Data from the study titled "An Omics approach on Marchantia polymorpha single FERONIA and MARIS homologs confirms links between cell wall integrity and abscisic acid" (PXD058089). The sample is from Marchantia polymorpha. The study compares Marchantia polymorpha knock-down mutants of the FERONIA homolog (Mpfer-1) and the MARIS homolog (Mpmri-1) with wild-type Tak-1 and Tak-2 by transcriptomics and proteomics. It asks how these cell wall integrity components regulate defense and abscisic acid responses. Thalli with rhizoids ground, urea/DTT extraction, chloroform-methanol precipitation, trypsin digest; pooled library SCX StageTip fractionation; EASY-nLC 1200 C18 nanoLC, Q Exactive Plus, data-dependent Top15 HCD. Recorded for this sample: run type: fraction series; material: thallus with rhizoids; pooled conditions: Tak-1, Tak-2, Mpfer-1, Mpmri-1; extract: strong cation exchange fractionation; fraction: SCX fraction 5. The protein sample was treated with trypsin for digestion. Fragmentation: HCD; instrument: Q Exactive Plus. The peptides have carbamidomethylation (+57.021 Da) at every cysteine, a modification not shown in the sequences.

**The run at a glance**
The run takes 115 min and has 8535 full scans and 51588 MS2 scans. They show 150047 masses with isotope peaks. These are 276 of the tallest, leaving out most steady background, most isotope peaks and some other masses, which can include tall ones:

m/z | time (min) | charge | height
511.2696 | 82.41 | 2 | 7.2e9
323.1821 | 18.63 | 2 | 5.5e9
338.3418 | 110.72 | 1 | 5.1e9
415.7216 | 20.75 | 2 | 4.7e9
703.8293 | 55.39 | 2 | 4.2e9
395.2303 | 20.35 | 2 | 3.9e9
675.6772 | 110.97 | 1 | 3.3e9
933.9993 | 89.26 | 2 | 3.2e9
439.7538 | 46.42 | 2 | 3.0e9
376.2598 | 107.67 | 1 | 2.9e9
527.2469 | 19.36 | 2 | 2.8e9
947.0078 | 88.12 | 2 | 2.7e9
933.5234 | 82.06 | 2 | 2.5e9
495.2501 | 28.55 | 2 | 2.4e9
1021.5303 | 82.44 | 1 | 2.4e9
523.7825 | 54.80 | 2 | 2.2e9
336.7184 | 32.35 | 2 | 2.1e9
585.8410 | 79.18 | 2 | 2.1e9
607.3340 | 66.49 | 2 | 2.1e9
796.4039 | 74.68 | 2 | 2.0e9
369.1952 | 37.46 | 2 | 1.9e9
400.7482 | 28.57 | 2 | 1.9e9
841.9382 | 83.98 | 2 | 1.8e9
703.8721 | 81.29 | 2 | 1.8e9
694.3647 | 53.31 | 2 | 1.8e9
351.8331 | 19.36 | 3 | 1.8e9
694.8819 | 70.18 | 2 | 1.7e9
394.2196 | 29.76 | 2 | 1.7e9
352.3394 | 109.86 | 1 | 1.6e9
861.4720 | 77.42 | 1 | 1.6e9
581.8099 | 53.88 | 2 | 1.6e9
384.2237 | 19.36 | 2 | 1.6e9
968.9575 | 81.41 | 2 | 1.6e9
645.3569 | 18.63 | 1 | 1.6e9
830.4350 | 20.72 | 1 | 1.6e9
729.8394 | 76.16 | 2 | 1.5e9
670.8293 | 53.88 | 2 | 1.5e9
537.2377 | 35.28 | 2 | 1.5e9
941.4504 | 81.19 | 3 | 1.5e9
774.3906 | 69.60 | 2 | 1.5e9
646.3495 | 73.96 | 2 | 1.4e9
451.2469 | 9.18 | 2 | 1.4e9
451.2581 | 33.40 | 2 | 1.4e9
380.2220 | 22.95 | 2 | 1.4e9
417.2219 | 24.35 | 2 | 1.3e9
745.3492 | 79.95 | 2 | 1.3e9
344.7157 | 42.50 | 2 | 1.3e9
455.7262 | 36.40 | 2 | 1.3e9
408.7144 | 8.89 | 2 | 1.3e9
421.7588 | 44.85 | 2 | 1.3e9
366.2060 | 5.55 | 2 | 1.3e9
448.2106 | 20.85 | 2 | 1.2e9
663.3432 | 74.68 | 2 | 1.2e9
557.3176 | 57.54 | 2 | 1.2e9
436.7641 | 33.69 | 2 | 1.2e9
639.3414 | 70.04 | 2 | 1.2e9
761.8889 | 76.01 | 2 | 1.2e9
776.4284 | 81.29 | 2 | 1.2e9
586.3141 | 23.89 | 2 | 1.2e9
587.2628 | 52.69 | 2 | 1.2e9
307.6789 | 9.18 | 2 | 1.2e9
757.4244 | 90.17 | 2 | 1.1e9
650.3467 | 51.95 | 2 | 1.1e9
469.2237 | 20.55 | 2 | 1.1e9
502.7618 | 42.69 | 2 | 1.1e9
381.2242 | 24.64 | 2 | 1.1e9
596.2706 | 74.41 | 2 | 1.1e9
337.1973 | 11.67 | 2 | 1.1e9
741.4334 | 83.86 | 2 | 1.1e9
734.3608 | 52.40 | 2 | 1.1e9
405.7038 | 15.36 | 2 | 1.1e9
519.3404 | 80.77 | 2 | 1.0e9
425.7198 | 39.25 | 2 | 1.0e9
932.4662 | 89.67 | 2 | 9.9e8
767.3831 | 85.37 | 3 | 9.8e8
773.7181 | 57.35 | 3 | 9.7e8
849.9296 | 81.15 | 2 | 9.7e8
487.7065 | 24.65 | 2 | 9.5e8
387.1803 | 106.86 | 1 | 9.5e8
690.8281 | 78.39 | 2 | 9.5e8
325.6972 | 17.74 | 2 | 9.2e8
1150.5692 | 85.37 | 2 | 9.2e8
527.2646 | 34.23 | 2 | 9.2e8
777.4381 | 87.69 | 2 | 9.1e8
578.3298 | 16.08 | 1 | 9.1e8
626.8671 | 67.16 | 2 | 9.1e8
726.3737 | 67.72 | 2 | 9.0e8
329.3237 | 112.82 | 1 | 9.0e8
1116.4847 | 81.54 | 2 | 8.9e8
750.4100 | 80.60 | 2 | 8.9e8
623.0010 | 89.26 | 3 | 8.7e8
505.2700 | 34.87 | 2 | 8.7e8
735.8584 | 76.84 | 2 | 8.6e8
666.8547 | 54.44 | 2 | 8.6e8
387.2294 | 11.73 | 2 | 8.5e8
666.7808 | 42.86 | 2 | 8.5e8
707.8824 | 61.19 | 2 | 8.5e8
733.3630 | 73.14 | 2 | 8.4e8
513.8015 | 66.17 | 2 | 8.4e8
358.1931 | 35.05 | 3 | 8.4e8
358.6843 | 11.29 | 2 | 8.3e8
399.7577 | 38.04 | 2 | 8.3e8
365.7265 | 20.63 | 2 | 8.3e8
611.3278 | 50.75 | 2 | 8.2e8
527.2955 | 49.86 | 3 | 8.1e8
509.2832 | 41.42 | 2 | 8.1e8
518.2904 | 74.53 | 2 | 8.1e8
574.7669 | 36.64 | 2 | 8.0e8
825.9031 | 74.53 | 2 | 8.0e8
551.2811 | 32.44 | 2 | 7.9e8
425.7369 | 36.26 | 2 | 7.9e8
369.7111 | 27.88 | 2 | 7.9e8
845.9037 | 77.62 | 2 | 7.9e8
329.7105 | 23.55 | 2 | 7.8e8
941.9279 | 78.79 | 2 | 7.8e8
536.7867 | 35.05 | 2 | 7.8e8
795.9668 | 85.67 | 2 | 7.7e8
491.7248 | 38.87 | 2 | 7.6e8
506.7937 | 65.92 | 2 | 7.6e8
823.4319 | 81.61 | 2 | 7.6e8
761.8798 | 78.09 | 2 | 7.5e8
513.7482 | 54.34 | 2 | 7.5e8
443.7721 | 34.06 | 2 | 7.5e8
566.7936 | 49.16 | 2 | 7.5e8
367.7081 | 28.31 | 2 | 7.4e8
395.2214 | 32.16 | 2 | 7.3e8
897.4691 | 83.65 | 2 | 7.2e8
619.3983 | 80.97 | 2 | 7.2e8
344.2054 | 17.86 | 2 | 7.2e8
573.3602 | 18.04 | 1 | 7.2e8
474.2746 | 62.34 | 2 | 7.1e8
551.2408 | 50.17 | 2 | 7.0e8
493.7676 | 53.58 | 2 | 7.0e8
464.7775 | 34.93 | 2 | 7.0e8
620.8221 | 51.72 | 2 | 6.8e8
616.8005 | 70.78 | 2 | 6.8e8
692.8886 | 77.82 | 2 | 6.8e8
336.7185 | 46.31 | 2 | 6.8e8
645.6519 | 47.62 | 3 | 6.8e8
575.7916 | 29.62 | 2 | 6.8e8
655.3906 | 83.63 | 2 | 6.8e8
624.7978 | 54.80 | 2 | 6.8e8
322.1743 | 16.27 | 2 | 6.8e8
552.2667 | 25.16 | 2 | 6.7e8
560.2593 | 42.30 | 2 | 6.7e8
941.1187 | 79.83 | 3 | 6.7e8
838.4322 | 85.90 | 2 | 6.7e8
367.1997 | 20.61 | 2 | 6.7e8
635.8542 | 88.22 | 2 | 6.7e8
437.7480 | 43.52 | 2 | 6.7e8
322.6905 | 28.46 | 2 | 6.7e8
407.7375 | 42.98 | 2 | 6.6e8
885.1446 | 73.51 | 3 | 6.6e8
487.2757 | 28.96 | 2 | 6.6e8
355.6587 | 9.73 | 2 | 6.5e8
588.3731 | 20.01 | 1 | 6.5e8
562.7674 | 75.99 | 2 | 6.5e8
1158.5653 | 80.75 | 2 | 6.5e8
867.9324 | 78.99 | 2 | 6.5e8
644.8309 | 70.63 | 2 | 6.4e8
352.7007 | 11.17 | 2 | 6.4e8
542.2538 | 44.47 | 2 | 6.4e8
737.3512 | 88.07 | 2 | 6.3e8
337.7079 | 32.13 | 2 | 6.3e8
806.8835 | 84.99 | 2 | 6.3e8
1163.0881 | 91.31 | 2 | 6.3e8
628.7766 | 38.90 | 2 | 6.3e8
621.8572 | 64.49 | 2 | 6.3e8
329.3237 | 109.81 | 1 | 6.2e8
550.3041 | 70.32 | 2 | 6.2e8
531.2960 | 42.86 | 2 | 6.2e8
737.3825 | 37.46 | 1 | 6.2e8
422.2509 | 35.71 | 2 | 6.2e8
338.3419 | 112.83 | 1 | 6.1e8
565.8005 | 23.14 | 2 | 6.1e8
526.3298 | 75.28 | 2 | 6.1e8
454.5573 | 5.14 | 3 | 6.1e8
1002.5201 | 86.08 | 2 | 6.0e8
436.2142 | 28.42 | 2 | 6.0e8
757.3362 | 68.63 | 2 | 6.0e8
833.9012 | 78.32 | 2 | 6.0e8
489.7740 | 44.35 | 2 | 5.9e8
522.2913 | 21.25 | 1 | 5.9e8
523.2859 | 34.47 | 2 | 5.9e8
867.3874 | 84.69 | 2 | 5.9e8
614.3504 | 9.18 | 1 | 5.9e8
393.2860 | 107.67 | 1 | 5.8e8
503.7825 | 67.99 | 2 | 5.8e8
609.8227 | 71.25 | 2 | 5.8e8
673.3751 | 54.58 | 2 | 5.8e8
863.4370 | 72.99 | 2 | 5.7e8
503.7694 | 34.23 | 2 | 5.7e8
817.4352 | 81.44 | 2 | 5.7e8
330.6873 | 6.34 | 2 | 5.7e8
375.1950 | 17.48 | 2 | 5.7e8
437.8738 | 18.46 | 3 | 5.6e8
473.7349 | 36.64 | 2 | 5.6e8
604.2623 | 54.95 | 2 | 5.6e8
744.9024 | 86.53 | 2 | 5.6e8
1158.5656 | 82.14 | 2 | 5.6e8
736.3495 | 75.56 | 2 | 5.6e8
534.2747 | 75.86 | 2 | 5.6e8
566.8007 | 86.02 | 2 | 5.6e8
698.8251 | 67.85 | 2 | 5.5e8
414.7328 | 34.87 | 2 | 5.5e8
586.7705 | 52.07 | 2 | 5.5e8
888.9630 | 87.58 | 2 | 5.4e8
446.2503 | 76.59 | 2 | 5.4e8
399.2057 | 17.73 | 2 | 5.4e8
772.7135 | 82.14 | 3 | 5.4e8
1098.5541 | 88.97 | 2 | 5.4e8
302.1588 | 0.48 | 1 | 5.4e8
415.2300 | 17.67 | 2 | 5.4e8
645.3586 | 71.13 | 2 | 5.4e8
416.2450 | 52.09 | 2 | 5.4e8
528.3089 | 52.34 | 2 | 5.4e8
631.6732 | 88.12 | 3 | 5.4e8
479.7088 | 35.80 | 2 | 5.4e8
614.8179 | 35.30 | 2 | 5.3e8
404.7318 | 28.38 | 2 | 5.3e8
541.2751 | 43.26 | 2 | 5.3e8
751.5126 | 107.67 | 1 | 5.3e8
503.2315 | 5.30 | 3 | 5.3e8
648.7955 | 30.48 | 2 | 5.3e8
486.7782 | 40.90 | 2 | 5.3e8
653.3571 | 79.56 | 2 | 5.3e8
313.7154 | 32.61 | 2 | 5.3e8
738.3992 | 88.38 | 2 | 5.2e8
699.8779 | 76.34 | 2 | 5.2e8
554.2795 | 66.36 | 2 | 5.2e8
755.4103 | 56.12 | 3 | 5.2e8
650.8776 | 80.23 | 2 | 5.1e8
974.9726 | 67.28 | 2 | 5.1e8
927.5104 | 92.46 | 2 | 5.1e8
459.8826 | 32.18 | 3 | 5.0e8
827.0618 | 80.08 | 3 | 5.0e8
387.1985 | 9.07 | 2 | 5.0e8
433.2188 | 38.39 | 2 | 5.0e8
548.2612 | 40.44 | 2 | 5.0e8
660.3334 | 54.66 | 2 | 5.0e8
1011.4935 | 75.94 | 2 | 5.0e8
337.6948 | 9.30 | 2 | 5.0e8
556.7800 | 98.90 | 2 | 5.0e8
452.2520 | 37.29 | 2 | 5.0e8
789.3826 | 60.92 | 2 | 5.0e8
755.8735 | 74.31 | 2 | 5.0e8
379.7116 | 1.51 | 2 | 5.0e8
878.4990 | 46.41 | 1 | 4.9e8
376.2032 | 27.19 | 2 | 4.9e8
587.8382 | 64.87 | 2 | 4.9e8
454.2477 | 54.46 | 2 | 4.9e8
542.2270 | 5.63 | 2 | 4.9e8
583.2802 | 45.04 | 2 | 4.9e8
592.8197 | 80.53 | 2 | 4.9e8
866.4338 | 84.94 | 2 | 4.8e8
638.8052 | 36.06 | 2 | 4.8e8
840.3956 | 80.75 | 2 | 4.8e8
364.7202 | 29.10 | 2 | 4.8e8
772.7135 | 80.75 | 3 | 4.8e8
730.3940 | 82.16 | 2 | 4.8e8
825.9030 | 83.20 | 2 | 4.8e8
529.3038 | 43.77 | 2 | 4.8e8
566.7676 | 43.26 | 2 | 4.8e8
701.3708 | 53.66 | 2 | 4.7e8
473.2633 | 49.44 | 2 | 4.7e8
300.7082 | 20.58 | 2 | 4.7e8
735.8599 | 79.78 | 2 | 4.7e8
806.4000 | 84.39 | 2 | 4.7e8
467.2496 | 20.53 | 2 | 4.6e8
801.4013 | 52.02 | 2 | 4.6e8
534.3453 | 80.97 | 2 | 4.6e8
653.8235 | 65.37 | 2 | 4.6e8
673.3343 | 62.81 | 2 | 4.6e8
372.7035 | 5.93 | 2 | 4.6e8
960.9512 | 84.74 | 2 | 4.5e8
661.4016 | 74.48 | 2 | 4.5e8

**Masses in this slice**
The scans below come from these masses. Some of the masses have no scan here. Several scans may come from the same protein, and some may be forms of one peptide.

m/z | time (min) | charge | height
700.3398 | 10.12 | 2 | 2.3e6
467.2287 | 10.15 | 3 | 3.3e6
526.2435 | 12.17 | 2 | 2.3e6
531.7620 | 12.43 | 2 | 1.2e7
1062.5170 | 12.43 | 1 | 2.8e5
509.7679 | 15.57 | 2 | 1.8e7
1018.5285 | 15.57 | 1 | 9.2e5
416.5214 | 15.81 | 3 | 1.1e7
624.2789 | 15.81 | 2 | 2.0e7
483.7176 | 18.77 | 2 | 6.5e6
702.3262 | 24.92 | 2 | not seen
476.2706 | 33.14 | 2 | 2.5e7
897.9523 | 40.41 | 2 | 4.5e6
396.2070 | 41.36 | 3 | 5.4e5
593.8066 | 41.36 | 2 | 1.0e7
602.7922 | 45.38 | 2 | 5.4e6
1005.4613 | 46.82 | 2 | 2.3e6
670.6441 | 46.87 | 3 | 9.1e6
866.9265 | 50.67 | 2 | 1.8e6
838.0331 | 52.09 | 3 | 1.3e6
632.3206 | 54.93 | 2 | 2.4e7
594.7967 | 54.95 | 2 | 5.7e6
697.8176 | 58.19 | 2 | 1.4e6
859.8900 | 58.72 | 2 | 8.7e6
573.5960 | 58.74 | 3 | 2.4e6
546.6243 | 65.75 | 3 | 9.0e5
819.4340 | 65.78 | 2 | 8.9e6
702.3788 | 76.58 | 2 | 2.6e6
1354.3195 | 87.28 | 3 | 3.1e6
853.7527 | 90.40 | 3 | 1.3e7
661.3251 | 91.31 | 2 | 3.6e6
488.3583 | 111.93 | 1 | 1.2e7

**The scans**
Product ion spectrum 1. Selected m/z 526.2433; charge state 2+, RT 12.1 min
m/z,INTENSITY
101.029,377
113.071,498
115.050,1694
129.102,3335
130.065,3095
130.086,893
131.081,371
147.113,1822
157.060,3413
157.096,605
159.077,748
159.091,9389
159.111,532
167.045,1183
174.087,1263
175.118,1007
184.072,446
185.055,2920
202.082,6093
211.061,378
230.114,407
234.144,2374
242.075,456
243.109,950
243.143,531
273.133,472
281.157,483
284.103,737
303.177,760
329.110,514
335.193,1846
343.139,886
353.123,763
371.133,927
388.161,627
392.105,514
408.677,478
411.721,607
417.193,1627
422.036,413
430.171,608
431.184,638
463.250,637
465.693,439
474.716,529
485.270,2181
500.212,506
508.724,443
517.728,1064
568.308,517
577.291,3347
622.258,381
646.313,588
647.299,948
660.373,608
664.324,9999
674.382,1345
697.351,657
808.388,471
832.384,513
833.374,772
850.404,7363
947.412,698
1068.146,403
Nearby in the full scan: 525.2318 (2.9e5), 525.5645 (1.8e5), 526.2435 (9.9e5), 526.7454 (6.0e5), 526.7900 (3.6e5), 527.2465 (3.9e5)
First choice: SNWSNQTSK, probability 99%
Peaks accounted for:
147.113 y1
234.144 y2
335.193 y3
463.250 y4
577.291 y5
664.324 y6
850.404 y7
202.082 b2
388.161 b3
129.102 y1-H2O
130.086 y1-NH3
646.313 y6-H2O
647.299 y6-NH3
833.374 y7-NH3
417.193 y7-NH3++
947.412 y8-NH3
184.072 b2-H2O
185.055 b2-NH3
371.133 b3-NH3
174.087 a2
517.728 precursor-NH3++
230.114 int QT
243.109 int NQ
159.091 imm W

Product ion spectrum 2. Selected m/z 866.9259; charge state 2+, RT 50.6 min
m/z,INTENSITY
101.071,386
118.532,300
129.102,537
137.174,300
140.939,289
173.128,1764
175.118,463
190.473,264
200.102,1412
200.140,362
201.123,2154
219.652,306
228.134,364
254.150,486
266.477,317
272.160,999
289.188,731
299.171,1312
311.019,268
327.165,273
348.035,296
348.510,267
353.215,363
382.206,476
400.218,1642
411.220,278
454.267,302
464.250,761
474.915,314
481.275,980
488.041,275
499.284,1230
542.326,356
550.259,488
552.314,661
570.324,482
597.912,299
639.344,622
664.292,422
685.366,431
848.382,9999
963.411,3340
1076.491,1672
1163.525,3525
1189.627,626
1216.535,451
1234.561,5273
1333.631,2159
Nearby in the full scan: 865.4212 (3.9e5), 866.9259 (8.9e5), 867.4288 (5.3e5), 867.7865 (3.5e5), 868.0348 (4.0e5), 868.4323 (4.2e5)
First choice: TVAQVASLDPSNSSNSR, probability 99%
Peaks accounted for:
175.118 y1
550.259 y5
664.292 y6
848.382 y8
963.411 y9
1076.491 y10
1163.525 y11
1234.561 y12
1333.631 y13
201.123 b2
272.160 b3
400.218 b4
499.284 b5
570.324 b6
254.150 b3-H2O
382.206 b4-H2O
481.275 b5-H2O
552.314 b6-H2O
639.344 b7-H2O
173.128 a2
542.326 a6
200.102 int AQ
200.140 int QV-CO
228.134 int QV
299.171 int VAQ
101.071 imm Q

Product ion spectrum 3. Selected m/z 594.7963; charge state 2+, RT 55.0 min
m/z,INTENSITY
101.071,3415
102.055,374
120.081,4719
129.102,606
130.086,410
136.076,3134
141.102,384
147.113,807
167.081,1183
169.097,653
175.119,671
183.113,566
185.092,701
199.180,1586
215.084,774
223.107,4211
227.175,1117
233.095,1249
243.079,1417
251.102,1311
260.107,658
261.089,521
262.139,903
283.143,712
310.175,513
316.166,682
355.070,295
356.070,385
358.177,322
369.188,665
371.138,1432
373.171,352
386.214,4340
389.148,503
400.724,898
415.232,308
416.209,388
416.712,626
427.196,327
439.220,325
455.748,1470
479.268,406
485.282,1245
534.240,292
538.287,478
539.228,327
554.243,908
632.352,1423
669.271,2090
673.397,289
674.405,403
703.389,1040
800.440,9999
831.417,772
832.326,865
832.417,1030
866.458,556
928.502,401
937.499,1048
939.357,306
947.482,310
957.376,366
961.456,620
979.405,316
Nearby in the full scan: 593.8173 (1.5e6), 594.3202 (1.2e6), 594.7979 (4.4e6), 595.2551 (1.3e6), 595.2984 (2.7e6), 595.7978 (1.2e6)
First choice: EMQPAFVPGGR, probability 99%
Peaks accounted for:
175.119 y1
386.214 y4
485.282 y5
632.352 y6
703.389 y7
800.440 y8
400.724 y8++
928.502 y9
261.089 b2
389.148 b3
369.188 y4-NH3
243.079 b2-H2O
371.138 b3-H2O
539.228 b5-H2O
102.055 a1
233.095 a2
141.102 int PA-CO
169.097 int PA
260.107 int MQ
316.166 int PAF
415.232 int PAFV
101.071 imm Q
120.081 imm F

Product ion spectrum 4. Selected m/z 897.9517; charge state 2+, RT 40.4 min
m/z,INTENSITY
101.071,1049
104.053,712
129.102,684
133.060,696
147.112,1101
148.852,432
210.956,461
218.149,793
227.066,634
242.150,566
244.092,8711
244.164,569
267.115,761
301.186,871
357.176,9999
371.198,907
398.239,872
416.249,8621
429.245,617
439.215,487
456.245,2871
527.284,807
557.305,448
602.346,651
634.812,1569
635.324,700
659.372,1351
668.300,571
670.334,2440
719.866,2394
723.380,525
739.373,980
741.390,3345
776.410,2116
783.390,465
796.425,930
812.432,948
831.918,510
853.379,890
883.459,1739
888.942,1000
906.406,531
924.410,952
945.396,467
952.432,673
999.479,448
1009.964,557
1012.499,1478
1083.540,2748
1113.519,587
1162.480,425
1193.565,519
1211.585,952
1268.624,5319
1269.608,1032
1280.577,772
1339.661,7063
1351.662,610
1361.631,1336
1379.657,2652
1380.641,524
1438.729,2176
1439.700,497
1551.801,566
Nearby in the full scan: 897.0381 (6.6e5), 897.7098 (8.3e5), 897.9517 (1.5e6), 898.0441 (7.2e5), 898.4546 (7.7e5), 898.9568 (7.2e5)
First choice: DQLVAGQAESHGSVPTAK, probability 99%
Peaks accounted for:
147.112 y1
218.149 y2
416.249 y4
602.346 y6
659.372 y7
796.425 y8
883.459 y9
1012.499 y10
1083.540 y11
1211.585 y12
1268.624 y13
634.812 y13++
1339.661 y14
670.334 y14++
1438.729 y15
719.866 y15++
1551.801 y16
776.410 y16++
244.092 b2
357.176 b3
456.245 b4
527.284 b5
783.390 b8
999.479 b10
1193.565 b12
1280.577 b13
1379.657 b14
129.102 y1-H2O
301.186 y3-H2O
398.239 y4-H2O
831.918 y17-NH3++
227.066 b2-NH3
439.215 b4-NH3
1361.631 b14-H2O
1351.662 a14
888.942 precursor-H2O++
242.150 int QL
101.071 imm Q

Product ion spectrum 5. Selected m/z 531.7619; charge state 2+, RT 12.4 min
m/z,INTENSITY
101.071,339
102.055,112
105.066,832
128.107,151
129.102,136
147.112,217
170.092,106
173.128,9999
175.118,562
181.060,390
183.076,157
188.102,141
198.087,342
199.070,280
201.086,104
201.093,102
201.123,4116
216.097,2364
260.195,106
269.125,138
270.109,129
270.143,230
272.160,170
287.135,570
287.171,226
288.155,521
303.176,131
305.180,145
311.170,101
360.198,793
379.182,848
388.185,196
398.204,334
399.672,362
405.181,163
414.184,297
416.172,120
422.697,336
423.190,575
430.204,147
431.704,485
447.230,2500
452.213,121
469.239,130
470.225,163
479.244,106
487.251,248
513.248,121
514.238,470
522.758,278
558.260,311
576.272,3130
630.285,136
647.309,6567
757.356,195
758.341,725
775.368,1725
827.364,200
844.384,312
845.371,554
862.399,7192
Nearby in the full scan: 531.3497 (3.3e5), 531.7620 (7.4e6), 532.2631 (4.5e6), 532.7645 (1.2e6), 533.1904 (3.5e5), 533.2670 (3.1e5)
First choice: SLSQAESGQR, probability 99%
Peaks accounted for:
175.118 y1
303.176 y2
360.198 y3
447.230 y4
576.272 y5
647.309 y6
775.368 y7
388.185 y7++
862.399 y8
431.704 y8++
201.123 b2
288.155 b3
487.251 b5
430.204 y4-NH3
558.260 y5-H2O
630.285 y6-NH3
757.356 y7-H2O
758.341 y7-NH3
379.182 y7-H2O++
844.384 y8-H2O
845.371 y8-NH3
422.697 y8-H2O++
423.190 y8-NH3++
479.244 y9-H2O++
270.143 b3-H2O
398.204 b4-H2O
469.239 b5-H2O
470.225 b5-NH3
173.128 a2
522.758 precursor-H2O++
183.076 int AE-H2O
188.102 int SQ-CO
198.087 int SQ-H2O
201.086 int AE
216.097 int SQ
269.125 int SQA-H2O
287.135 int SQA
101.071 imm Q
102.055 imm E

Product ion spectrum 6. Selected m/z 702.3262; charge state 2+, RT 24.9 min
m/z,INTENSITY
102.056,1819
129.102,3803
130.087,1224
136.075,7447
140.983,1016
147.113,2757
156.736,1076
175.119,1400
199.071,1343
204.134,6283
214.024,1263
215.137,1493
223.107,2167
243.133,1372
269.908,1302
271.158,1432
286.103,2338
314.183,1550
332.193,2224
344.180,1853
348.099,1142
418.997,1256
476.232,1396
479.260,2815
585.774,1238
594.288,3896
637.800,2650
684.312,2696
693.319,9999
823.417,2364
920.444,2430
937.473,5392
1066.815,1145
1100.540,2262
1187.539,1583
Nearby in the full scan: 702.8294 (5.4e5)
First choice: ESSYNTDKFQGK, probability 99%
Peaks accounted for:
147.113 y1
204.134 y2
332.193 y3
479.260 y4
937.473 y8
1100.540 y9
594.288 y10++
637.800 y11++
129.102 y1-H2O
130.087 y1-NH3
314.183 y3-H2O
920.444 y8-NH3
585.774 y10-NH3++
199.071 b2-H2O
286.103 b3-H2O
102.056 a1
693.319 precursor-H2O++
136.075 imm Y

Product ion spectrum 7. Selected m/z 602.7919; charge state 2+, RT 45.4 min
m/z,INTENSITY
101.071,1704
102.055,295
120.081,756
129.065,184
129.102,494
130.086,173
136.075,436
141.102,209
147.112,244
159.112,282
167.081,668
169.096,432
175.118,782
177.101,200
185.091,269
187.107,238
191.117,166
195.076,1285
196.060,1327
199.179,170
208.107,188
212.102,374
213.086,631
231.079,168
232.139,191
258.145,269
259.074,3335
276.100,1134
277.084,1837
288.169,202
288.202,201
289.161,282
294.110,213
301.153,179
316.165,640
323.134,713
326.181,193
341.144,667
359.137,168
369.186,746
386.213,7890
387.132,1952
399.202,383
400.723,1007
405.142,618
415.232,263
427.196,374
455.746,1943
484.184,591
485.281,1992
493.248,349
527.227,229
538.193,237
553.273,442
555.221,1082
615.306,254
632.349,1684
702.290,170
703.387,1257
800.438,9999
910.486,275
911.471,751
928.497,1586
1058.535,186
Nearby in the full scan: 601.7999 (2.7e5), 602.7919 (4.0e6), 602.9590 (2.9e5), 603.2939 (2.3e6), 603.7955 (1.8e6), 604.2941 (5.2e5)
Against scan 3, the neutral mass is about 15.99 Da heavier. The peaks in common include scan 3's y1, y4, y5, y6, y7, y8, y8++ and y9. Moved by the same mass: that scan's b2 to 277.084, b3 to 405.142.
First choice: EM[+15.9949]QPAFVPGGR, probability 99%
Peaks accounted for:
175.118 y1
232.139 y2
289.161 y3
386.213 y4
485.281 y5
632.349 y6
703.387 y7
800.438 y8
400.723 y8++
928.497 y9
277.084 b2
405.142 b3
369.186 y4-NH3
911.471 y9-NH3
213.086 b2-CH4SO
259.074 b2-H2O
341.144 b3-CH4SO
387.132 b3-H2O
484.184 b4-H2O
555.221 b5-H2O
702.290 b6-H2O
102.055 a1
141.102 int PA-CO
169.096 int PA
212.102 int PGG
276.100 int M[+15.9949]Q
316.165 int PAF
415.232 int PAFV
101.071 imm Q
120.081 imm F

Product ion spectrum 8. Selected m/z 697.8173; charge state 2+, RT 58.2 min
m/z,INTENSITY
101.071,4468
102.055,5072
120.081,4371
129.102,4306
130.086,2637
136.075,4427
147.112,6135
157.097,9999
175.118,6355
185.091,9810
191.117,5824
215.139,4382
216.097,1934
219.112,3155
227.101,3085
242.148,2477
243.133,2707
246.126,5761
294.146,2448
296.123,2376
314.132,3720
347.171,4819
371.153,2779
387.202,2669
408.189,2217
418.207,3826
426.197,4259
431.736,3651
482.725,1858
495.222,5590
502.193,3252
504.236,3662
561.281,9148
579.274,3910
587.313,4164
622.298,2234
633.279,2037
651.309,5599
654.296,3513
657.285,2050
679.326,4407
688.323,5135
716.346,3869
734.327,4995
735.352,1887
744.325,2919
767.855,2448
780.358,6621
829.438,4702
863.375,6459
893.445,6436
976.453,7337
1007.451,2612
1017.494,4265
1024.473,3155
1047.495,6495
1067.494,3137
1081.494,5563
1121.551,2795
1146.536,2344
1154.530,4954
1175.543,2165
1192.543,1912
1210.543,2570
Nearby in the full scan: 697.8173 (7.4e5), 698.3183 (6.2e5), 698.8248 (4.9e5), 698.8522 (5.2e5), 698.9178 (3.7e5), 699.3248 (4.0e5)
First choice: SPEGMLEGVSNM[+15.9949]K, probability 99%
Peaks accounted for:
147.112 y1
294.146 y2
408.189 y3
495.222 y4
651.309 y6
780.358 y7
893.445 y8
1024.473 y9
1081.494 y10
1210.543 y11
654.296 y12++
185.091 b2
314.132 b3
371.153 b4
502.193 b5
744.325 b7
129.102 y1-H2O
130.086 y1-NH3
587.313 y6-CH4SO
829.438 y8-CH4SO
1007.451 y9-NH3
1017.494 y10-CH4SO
1146.536 y11-CH4SO
622.298 y12-CH4SO++
296.123 b3-H2O
157.097 a2
657.285 int PEGMLE
102.055 imm E
Looks chimeric with: AFQALETEAEER, charge 2, m/z 697.33; its peaks: y1 175.118, b2 219.112, b3 347.171, b4 418.207, y4 504.236, y5 633.279, y6 734.327, y7 863.375, y8 976.453, y9 1047.495, y10 1175.543

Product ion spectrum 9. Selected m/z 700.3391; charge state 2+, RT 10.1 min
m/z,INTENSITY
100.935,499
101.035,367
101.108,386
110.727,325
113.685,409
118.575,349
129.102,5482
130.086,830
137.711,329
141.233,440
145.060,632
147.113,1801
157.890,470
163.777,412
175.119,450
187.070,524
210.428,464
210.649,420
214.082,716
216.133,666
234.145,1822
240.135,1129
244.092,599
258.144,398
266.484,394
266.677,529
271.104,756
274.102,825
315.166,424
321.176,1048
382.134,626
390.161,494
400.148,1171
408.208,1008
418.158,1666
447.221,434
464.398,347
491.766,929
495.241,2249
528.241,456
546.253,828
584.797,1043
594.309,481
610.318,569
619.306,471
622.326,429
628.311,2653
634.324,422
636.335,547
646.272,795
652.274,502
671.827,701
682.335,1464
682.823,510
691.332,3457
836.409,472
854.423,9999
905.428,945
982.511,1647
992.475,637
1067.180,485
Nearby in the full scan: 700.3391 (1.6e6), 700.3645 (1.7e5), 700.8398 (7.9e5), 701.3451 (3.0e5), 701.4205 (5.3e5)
First choice: GSSGEKPYVSSSSK, probability 99%
Peaks accounted for:
147.113 y1
234.145 y2
321.176 y3
408.208 y4
495.241 y5
594.309 y6
854.423 y8
982.511 y9
491.766 y9++
584.797 y11++
628.311 y12++
671.827 y13++
145.060 b2
418.158 b5
546.253 b6
905.428 b9
992.475 b10
129.102 y1-H2O
130.086 y1-NH3
216.133 y2-H2O
836.409 y8-H2O
619.306 y12-H2O++
214.082 b3-H2O
271.104 b4-H2O
400.148 b5-H2O
528.241 b6-H2O
390.161 a5
691.332 precursor-H2O++
187.070 int GE
240.135 int EK-H2O
258.144 int EK
274.102 int SGE
315.166 int GEK
447.221 int PYVS
101.108 imm K

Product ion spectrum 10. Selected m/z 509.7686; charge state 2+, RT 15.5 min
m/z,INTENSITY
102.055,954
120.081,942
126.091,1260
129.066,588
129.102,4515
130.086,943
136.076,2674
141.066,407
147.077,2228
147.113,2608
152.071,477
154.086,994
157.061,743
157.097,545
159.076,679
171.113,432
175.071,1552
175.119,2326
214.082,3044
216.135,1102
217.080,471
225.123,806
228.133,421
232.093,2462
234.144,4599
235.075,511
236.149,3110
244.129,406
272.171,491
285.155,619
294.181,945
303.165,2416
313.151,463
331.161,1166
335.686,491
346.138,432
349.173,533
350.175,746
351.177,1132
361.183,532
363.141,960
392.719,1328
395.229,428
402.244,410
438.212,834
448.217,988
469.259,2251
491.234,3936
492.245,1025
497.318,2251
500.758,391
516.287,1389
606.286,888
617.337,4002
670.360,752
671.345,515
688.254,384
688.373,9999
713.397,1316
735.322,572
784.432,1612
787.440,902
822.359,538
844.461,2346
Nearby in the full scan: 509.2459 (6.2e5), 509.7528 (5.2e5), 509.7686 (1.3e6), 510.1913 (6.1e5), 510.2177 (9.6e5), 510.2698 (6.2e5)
First choice: SSGVATNVQR, probability 99%
Peaks accounted for:
175.119 y1
402.244 y3
516.287 y4
617.337 y5
688.373 y6
787.440 y7
844.461 y8
175.071 b2
232.093 b3
331.161 b4
670.360 y6-H2O
671.345 y6-NH3
335.686 y6-H2O++
157.061 b2-H2O
214.082 b3-H2O
313.151 b4-H2O
147.077 a2
303.165 a4
500.758 precursor-H2O++
228.133 int GVA
244.129 int SGV

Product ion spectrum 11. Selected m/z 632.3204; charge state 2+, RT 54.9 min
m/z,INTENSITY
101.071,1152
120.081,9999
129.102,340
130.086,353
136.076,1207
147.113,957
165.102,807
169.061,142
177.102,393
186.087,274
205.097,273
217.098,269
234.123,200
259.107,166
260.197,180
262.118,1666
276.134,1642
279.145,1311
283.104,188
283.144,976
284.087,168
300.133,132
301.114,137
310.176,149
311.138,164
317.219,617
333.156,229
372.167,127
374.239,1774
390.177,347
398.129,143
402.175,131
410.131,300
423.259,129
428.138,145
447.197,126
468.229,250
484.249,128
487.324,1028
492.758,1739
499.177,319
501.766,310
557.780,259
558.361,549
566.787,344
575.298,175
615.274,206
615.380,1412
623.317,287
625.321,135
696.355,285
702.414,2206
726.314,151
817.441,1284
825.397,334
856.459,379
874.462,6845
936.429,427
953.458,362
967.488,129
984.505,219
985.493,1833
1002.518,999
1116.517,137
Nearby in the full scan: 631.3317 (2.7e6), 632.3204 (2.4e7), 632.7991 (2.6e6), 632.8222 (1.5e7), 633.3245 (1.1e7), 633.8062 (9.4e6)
First choice: GGFQGDSGALGGIK, probability 99%
Peaks accounted for:
147.113 y1
260.197 y2
317.219 y3
374.239 y4
487.324 y5
558.361 y6
615.380 y7
702.414 y8
817.441 y9
874.462 y10
1002.518 y11
501.766 y11++
575.298 y12++
262.118 b3
390.177 b4
447.197 b5
129.102 y1-H2O
130.086 y1-NH3
856.459 y10-H2O
984.505 y11-H2O
985.493 y11-NH3
492.758 y11-H2O++
566.787 y12-NH3++
372.167 b4-H2O
234.123 a3
623.317 precursor-H2O++
177.102 int GF-CO
186.087 int QG
205.097 int GF
276.134 int FQ
301.114 int QGD
333.156 int GFQ
101.071 imm Q
120.081 imm F

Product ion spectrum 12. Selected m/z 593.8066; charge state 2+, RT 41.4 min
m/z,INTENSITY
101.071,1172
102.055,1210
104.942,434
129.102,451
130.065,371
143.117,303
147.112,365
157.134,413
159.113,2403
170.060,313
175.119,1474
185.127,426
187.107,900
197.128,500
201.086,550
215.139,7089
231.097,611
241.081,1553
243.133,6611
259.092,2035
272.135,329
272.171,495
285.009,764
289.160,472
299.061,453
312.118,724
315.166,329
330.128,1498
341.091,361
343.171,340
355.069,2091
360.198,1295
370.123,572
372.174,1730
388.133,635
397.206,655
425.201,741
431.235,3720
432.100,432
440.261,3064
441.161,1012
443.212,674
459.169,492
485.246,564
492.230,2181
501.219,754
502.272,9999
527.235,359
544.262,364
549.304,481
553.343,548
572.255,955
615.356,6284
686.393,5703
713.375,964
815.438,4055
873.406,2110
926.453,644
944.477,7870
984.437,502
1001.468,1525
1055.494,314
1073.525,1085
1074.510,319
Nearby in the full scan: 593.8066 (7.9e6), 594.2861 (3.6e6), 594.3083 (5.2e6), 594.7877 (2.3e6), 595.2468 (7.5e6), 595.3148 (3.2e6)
First choice: LEEEAIAAANR, probability 99%
Peaks accounted for:
175.119 y1
289.160 y2
360.198 y3
431.235 y4
502.272 y5
615.356 y6
686.393 y7
815.438 y8
944.477 y9
1073.525 y10
243.133 b2
372.174 b3
501.219 b4
572.255 b5
272.135 y2-NH3
343.171 y3-NH3
485.246 y5-NH3
215.139 a2
544.262 a5
157.134 int AI-CO
185.127 int AI
201.086 int EA
231.097 int EE-CO
241.081 int EE-H2O
259.092 int EE
312.118 int EEA-H2O
330.128 int EEA
370.123 int EEE-H2O
388.133 int EEE
443.212 int EEAI
459.169 int EEEA
102.055 imm E
Looks chimeric with: SVQCCLPAPR, charge 2, m/z 594.29; its peaks: b2 187.107, y2 272.171, b3 315.166, y4 440.261, y5 553.343, y6 713.375, y7 873.406, y8 1001.468

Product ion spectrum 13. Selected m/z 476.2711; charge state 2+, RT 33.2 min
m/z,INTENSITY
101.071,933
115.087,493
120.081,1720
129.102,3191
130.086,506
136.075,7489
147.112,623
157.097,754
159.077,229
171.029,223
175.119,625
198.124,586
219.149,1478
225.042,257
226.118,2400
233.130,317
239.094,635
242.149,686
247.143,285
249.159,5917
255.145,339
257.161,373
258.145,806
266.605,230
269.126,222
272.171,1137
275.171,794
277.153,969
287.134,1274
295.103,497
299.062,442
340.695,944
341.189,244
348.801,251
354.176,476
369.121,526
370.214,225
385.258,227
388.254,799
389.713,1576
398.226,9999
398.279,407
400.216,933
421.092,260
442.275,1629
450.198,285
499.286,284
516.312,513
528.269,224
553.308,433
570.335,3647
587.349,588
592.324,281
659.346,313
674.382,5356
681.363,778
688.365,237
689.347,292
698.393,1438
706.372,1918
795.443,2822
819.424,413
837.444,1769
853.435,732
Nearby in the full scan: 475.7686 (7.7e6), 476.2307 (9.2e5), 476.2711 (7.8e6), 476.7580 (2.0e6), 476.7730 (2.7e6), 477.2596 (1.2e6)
First choice: GVPQQGLPR, probability 99%
Peaks accounted for:
175.119 y1
272.171 y2
385.258 y3
442.275 y4
570.335 y5
698.393 y6
795.443 y7
398.226 y7++
157.097 b2
255.145 y2-NH3
553.308 y5-NH3
681.363 y6-NH3
341.189 y6-NH3++
389.713 y7-NH3++
129.102 a2
354.176 int PQQ
101.071 imm Q

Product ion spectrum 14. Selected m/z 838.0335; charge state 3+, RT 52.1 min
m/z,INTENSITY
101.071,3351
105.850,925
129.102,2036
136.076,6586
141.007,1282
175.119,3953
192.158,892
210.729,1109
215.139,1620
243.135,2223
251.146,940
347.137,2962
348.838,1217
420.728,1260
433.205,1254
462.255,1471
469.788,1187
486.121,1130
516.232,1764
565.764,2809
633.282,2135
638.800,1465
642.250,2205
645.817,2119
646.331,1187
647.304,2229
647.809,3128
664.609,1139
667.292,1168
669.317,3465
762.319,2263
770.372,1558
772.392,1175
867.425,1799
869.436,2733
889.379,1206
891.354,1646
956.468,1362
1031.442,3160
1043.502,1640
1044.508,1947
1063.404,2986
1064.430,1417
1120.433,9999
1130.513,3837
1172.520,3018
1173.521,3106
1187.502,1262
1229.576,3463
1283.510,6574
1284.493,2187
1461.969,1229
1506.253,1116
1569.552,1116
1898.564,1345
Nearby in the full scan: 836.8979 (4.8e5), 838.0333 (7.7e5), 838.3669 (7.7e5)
First choice: IEEGKSEEEVVYGGDEEAEEER, probability 99%
Peaks accounted for:
175.119 y1
433.205 y3
633.282 y5
762.319 y6
891.354 y7
1063.404 y9
1120.433 y10
1283.510 y11
642.250 y11++
243.135 b2
1031.442 b9
516.232 b9++
1130.513 b10
565.764 b10++
1229.576 b11
215.139 a2
136.076 imm Y

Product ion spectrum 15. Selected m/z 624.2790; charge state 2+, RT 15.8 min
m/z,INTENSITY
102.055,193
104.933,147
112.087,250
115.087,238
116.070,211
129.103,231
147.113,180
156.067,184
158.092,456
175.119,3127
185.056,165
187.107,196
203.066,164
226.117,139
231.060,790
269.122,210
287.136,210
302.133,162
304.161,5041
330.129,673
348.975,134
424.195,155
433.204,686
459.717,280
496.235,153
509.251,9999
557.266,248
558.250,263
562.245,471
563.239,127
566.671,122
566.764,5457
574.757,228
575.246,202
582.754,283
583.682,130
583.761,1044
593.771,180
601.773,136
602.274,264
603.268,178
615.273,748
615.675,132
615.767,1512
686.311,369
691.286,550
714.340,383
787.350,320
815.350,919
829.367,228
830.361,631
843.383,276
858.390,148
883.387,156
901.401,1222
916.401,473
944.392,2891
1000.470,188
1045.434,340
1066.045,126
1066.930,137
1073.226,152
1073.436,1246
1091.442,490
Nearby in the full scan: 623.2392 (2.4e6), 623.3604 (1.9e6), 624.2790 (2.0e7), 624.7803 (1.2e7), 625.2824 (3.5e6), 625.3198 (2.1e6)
First choice: DDVAREEEER, probability 99%
Peaks accounted for:
175.119 y1
304.161 y2
433.204 y3
562.245 y4
691.286 y5
424.195 y6++
459.717 y7++
509.251 y8++
566.764 y9++
231.060 b2
330.129 b3
557.266 b5
686.311 b6
815.350 b7
944.392 b8
1073.436 b9
158.092 y1-NH3
287.136 y2-NH3
830.361 y6-NH3
901.401 y7-NH3
1000.470 y8-NH3
558.250 y9-NH3++
203.066 a2
302.133 a3
916.401 a8
1045.434 a9
615.273 precursor-H2O++
615.767 precursor-NH3++
102.055 imm E
112.087 imm R-NH3

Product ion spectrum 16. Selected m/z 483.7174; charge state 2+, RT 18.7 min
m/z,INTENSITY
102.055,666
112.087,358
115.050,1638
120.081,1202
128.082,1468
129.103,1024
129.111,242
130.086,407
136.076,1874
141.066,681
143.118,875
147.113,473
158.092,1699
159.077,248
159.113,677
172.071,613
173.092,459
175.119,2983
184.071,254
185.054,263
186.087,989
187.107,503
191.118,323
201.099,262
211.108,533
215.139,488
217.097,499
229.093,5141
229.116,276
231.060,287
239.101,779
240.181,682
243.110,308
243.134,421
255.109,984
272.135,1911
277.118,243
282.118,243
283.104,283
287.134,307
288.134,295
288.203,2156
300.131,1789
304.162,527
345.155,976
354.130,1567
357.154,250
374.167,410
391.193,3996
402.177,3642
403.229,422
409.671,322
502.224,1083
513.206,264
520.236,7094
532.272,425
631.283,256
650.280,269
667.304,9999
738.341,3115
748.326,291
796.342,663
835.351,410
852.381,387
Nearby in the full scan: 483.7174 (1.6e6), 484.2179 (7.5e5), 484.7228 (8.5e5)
First choice: GGNAFESER, probability 99%
Peaks accounted for:
175.119 y1
304.162 y2
391.193 y3
520.236 y4
667.304 y5
738.341 y6
852.381 y7
115.050 b2
229.093 b3
300.131 b4
158.092 y1-NH3
287.134 y2-NH3
374.167 y3-NH3
502.224 y4-H2O
650.280 y5-NH3
835.351 y7-NH3
282.118 b4-H2O
283.104 b4-NH3
201.099 a3
272.135 a4
172.071 int GN
186.087 int NA
243.110 int GNA
277.118 int FE
102.055 imm E
112.087 imm R-NH3
120.081 imm F

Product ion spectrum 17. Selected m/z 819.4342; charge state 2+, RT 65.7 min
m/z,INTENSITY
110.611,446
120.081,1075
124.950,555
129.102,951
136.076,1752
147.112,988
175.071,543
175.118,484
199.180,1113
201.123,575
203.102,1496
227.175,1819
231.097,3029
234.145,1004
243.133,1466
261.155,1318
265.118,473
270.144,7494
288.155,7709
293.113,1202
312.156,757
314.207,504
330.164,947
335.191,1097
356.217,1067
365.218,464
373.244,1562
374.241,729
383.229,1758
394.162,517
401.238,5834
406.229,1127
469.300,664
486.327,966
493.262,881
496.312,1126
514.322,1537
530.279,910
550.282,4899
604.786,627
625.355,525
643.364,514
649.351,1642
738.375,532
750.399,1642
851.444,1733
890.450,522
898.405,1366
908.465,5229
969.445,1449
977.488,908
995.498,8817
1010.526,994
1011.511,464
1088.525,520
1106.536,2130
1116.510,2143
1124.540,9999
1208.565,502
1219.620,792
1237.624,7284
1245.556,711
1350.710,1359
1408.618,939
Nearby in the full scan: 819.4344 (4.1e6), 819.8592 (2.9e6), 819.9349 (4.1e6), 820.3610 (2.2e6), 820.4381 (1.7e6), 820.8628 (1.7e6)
First choice: SSLLLESGTTVGSATSK, probability 99%
Peaks accounted for:
147.112 y1
234.145 y2
335.191 y3
406.229 y4
493.262 y5
550.282 y6
649.351 y7
750.399 y8
851.444 y9
908.465 y10
995.498 y11
1124.540 y12
1237.624 y13
1350.710 y14
175.071 b2
288.155 b3
401.238 b4
514.322 b5
643.364 b6
129.102 y1-H2O
890.450 y10-H2O
977.488 y11-H2O
1106.536 y12-H2O
1219.620 y13-H2O
270.144 b3-H2O
383.229 b4-H2O
496.312 b5-H2O
625.355 b6-H2O
373.244 a4
486.327 a5
199.180 int LL-CO
201.123 int SL
203.102 int TT
227.175 int LL
243.133 int LE
312.156 int LES-H2O
314.207 int SLL
330.164 int LES
356.217 int LLE
469.300 int LLLE
Looks chimeric with: TEYEFACNSYINK, charge 2, m/z 819.85; its peaks: b2 231.097, y2 261.155, y3 374.241, b3 394.162, y6 738.375, y7 898.405, y8 969.445, y9 1116.510, y10 1245.556, y11 1408.618

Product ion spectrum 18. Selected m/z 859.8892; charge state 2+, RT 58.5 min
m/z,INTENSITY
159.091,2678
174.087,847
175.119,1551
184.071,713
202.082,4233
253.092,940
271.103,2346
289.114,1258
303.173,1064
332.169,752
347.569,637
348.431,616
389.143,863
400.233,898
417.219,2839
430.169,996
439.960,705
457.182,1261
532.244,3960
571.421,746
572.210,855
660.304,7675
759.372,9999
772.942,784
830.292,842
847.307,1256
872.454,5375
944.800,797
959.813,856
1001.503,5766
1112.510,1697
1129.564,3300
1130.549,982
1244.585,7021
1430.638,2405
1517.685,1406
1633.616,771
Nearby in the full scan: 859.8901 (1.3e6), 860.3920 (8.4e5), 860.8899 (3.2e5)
First choice: NSSWDQEIVQDNQR, probability 99%
Peaks accounted for:
175.119 y1
303.173 y2
417.219 y3
532.244 y4
660.304 y5
759.372 y6
872.454 y7
1001.503 y8
1129.564 y9
1244.585 y10
1430.638 y11
1517.685 y12
202.082 b2
289.114 b3
847.307 b7
184.071 b2-H2O
271.103 b3-H2O
457.182 b4-H2O
572.210 b5-H2O
830.292 b7-NH3
174.087 a2
389.143 int SWD
430.169 int WDQ
159.091 imm W

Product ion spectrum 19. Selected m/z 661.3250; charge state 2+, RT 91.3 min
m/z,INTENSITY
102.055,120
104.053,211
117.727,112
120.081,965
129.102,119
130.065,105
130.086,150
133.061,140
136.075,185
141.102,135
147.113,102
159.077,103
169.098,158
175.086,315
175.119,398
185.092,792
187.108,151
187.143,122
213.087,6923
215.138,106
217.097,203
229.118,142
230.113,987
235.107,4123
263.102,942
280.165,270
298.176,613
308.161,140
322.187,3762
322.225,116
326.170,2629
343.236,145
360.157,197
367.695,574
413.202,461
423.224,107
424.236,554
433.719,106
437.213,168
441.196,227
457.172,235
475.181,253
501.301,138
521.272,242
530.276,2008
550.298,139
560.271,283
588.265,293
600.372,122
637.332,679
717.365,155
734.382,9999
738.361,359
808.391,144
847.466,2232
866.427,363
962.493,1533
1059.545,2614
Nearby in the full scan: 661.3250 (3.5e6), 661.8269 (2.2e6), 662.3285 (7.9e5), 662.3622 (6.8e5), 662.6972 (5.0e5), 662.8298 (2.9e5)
First choice: DFPDLPSLDFR, probability 99%
Peaks accounted for:
175.119 y1
322.187 y2
437.213 y3
550.298 y4
637.332 y5
734.382 y6
367.695 y6++
847.466 y7
424.236 y7++
962.493 y8
1059.545 y9
530.276 y9++
263.102 b2
360.157 b3
475.181 b4
588.265 b5
521.272 y9-H2O++
457.172 b4-H2O
235.107 a2
560.271 a5
185.092 int PS
213.087 int PD
229.118 int DL
280.165 int LPS-H2O
298.176 int LPS
326.170 int PDL
413.202 int DLPS
423.224 int PDLP
120.081 imm F

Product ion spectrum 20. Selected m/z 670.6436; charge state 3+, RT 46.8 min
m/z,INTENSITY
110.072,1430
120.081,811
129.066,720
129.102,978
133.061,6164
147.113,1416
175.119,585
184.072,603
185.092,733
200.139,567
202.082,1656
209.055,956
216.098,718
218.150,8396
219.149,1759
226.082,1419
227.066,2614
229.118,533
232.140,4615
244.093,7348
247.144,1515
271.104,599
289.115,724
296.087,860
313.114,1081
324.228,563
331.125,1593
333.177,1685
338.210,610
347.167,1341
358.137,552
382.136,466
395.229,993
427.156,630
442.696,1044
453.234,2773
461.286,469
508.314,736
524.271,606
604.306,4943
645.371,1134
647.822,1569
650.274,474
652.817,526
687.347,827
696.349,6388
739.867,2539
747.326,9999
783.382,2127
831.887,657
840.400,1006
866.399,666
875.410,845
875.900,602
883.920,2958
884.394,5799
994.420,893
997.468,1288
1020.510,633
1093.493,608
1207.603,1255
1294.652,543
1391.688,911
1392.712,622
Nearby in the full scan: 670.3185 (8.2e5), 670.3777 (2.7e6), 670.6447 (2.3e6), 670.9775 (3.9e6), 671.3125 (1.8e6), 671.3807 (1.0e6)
First choice: DQSNSSPSPLLHPTSDDGR, probability 99%
Peaks accounted for:
175.119 y1
232.140 y2
347.167 y3
650.274 y6
747.326 y7
442.696 y8++
997.468 y9
1207.603 y11
604.306 y11++
647.822 y12++
1391.688 y13
696.349 y13++
739.867 y14++
783.382 y15++
840.400 y16++
883.920 y17++
244.093 b2
331.125 b3
687.347 y13-H2O++
831.887 y16-NH3++
875.410 y17-NH3++
226.082 b2-H2O
227.066 b2-NH3
313.114 b3-H2O
427.156 b4-H2O
216.098 a2
184.072 int SN-H2O
185.092 int SP
202.082 int SN
271.104 int SNS-H2O
289.115 int SNS
324.228 int PLL
395.229 int PSPL
461.286 int PLLH
508.314 int PSPLL
645.371 int PSPLLH
110.072 imm H

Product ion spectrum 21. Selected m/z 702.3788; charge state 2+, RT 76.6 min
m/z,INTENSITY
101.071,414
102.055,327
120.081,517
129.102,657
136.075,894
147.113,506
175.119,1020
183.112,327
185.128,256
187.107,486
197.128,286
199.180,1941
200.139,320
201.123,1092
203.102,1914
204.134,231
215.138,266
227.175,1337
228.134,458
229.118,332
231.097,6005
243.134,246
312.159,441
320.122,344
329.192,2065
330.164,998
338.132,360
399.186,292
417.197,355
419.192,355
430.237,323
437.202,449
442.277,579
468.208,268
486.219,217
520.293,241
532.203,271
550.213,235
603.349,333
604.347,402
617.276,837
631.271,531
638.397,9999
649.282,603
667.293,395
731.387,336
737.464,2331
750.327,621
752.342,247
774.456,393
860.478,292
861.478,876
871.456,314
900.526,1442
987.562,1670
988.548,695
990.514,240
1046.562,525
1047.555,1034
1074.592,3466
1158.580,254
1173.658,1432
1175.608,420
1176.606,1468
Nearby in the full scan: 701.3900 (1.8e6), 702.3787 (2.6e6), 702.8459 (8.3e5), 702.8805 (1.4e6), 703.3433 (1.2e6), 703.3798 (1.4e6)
First choice: TEVSSYVPVLPGR, probability 99%
Peaks accounted for:
175.119 y1
329.192 y3
442.277 y4
638.397 y6
737.464 y7
900.526 y8
987.562 y9
1074.592 y10
1173.658 y11
231.097 b2
330.164 b3
417.197 b4
667.293 b6
399.186 b4-H2O
486.219 b5-H2O
649.282 b6-H2O
203.102 a2
187.107 int VS
197.128 int VP
201.123 int EV-CO
229.118 int EV
320.122 int SSY-H2O
338.132 int SSY
437.202 int VSSY
102.055 imm E
136.075 imm Y

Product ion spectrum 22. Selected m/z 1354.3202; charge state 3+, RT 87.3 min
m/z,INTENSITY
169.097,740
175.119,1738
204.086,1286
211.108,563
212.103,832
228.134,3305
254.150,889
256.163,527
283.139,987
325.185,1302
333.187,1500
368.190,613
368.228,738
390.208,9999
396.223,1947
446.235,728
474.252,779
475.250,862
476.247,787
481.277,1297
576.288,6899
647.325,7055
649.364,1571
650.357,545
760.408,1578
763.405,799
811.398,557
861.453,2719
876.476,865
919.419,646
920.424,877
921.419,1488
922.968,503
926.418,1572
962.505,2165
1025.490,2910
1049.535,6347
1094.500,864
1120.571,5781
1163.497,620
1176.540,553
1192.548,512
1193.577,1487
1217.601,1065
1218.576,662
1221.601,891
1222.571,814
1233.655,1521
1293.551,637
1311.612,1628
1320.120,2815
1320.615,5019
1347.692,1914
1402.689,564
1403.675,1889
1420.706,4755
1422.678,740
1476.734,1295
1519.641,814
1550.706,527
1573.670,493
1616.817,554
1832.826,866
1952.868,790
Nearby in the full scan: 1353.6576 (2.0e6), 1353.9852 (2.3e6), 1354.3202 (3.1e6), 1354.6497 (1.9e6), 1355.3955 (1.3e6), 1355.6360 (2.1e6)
First choice: INPAPGVNLSENDVPVTNSGSYDNQENLASTTLAWGGTR with an M+2 precursor, probability 90%
Peaks accounted for:
175.119 y1
333.187 y3
390.208 y4
576.288 y5
647.325 y6
760.408 y7
861.453 y8
962.505 y9
1049.535 y10
1120.571 y11
1233.655 y12
1347.692 y13
1476.734 y14
1320.120 y25++
228.134 b2
325.185 b3
396.223 b4
649.364 b7
763.405 b8
1420.706 b14
1616.817 b16
1311.612 y25-NH3++
211.108 b2-NH3
476.247 b5-NH3
1402.689 b14-H2O
1403.675 b14-NH3
368.228 a4
169.097 int PA
212.103 int NP
254.150 int PGV
283.139 int NPA
368.190 int PGVN
481.277 int PGVNL
1320.615 y25++ M+1

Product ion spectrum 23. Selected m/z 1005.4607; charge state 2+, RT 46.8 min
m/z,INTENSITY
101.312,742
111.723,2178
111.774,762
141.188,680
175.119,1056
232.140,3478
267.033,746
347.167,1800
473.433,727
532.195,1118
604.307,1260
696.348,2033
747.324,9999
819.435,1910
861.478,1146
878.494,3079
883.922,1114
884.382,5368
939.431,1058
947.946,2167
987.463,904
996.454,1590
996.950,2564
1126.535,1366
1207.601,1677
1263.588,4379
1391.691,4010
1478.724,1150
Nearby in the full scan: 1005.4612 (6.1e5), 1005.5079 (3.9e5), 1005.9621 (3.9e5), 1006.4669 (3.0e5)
The same neutral mass as scan 20, in a different charge state and at about the same time. The peaks in common include scan 20's y2, y3, y7, y11, y11++, y13, y13++ and y17++.
First choice: DQSNSSPSPLLHPTSDDGR, probability 99%
Peaks accounted for:
175.119 y1
232.140 y2
347.167 y3
747.324 y7
884.382 y8
1207.601 y11
604.307 y11++
1391.691 y13
696.348 y13++
1478.724 y14
883.922 y17++
947.946 y18++
532.195 b5
1126.535 b11
1263.588 b12
939.431 y18-NH3++
996.454 precursor-H2O++
996.950 precursor-NH3++

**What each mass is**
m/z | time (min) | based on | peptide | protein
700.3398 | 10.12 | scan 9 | GSSGEKPYVSSSSK | BAT2 N-terminal domain-containing protein (A0A176VQG3)
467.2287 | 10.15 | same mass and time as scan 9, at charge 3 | GSSGEKPYVSSSSK | BAT2 N-terminal domain-containing protein (A0A176VQG3)
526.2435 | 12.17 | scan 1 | SNWSNQTSK | BAT2 N-terminal domain-containing protein (A0A176VQG3)
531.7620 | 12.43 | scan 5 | SLSQAESGQR | BAT2 N-terminal domain-containing protein (A0A176VQG3)
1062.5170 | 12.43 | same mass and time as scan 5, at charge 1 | SLSQAESGQR | BAT2 N-terminal domain-containing protein (A0A176VQG3)
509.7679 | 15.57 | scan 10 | SSGVATNVQR | BAT2 N-terminal domain-containing protein (A0A176VQG3)
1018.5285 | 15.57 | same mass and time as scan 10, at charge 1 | SSGVATNVQR | BAT2 N-terminal domain-containing protein (A0A176VQG3)
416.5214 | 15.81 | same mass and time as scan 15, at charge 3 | DDVAREEEER | BAT2 N-terminal domain-containing protein (A0A176VQG3)
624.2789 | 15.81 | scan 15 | DDVAREEEER | BAT2 N-terminal domain-containing protein (A0A176VQG3)
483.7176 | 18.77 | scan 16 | GGNAFESER | BAT2 N-terminal domain-containing protein (A0A176VQG3)
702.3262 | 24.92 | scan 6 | ESSYNTDKFQGK | BAT2 N-terminal domain-containing protein (A0A176VQG3)
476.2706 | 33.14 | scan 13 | GVPQQGLPR | BAT2 N-terminal domain-containing protein (A0A176VQG3)
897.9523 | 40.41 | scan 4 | DQLVAGQAESHGSVPTAK | BAT2 N-terminal domain-containing protein (A0A176VQG3)
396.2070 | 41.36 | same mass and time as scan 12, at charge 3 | LEEEAIAAANR | BAT2 N-terminal domain-containing protein (A0A176VQG3)
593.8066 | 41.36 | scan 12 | LEEEAIAAANR | BAT2 N-terminal domain-containing protein (A0A176VQG3)
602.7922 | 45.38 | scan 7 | EM[+15.9949]QPAFVPGGR | BAT2 N-terminal domain-containing protein (A0A176VQG3)
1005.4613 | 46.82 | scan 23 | DQSNSSPSPLLHPTSDDGR | BAT2 N-terminal domain-containing protein (A0A176VQG3)
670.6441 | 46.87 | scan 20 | DQSNSSPSPLLHPTSDDGR | BAT2 N-terminal domain-containing protein (A0A176VQG3)
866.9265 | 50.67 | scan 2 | TVAQVASLDPSNSSNSR | BAT2 N-terminal domain-containing protein (A0A176VQG3)
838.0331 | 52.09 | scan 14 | IEEGKSEEEVVYGGDEEAEEER | BAT2 N-terminal domain-containing protein (A0A176VQG3)
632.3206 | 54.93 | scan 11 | GGFQGDSGALGGIK | BAT2 N-terminal domain-containing protein (A0A176VQG3)
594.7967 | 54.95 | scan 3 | EMQPAFVPGGR | BAT2 N-terminal domain-containing protein (A0A176VQG3)
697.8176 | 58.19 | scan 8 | SPEGMLEGVSNM[+15.9949]K | BAT2 N-terminal domain-containing protein (A0A176VQG3)
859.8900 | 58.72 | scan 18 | NSSWDQEIVQDNQR | BAT2 N-terminal domain-containing protein (A0A176VQG3)
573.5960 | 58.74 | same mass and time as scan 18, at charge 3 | NSSWDQEIVQDNQR | BAT2 N-terminal domain-containing protein (A0A176VQG3)
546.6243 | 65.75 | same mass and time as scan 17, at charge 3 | SSLLLESGTTVGSATSK | BAT2 N-terminal domain-containing protein (A0A176VQG3)
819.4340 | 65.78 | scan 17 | SSLLLESGTTVGSATSK | BAT2 N-terminal domain-containing protein (A0A176VQG3)
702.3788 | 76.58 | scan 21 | TEVSSYVPVLPGR | BAT2 N-terminal domain-containing protein (A0A176VQG3)
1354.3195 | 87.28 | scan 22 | INPAPGVNLSENDVPVTNSGSYDNQENLASTTLAWGGTR with an M+2 precursor | BAT2 N-terminal domain-containing protein (A0A176VQG3)
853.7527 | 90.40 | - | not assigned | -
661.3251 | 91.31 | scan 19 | DFPDLPSLDFR | BAT2 N-terminal domain-containing protein (A0A176VQG3)
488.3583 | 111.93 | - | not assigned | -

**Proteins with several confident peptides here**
- Scans 1, 2, 3, 4, 5, 6, 7, 8, 9, 10, 11, 12, 13, 14, 15, 16, 17, 18, 19, 20, 21, 22 and 23: 21 peptides of BAT2 N-terminal domain-containing protein (AXG93_4291s1000, A0A176VQG3). These scans cover residues 375-387, 454-464, 711-721, 811-821, 907-916, 976-984, 1177-1209, 1224-1245, 1320-1341, 1413-1425, 1642-1668, 2019-2032, 2044-2060, 2117-2155, 2191-2207, 2595-2604, 2837-2845 and 2871-2884 of its 2921 residues.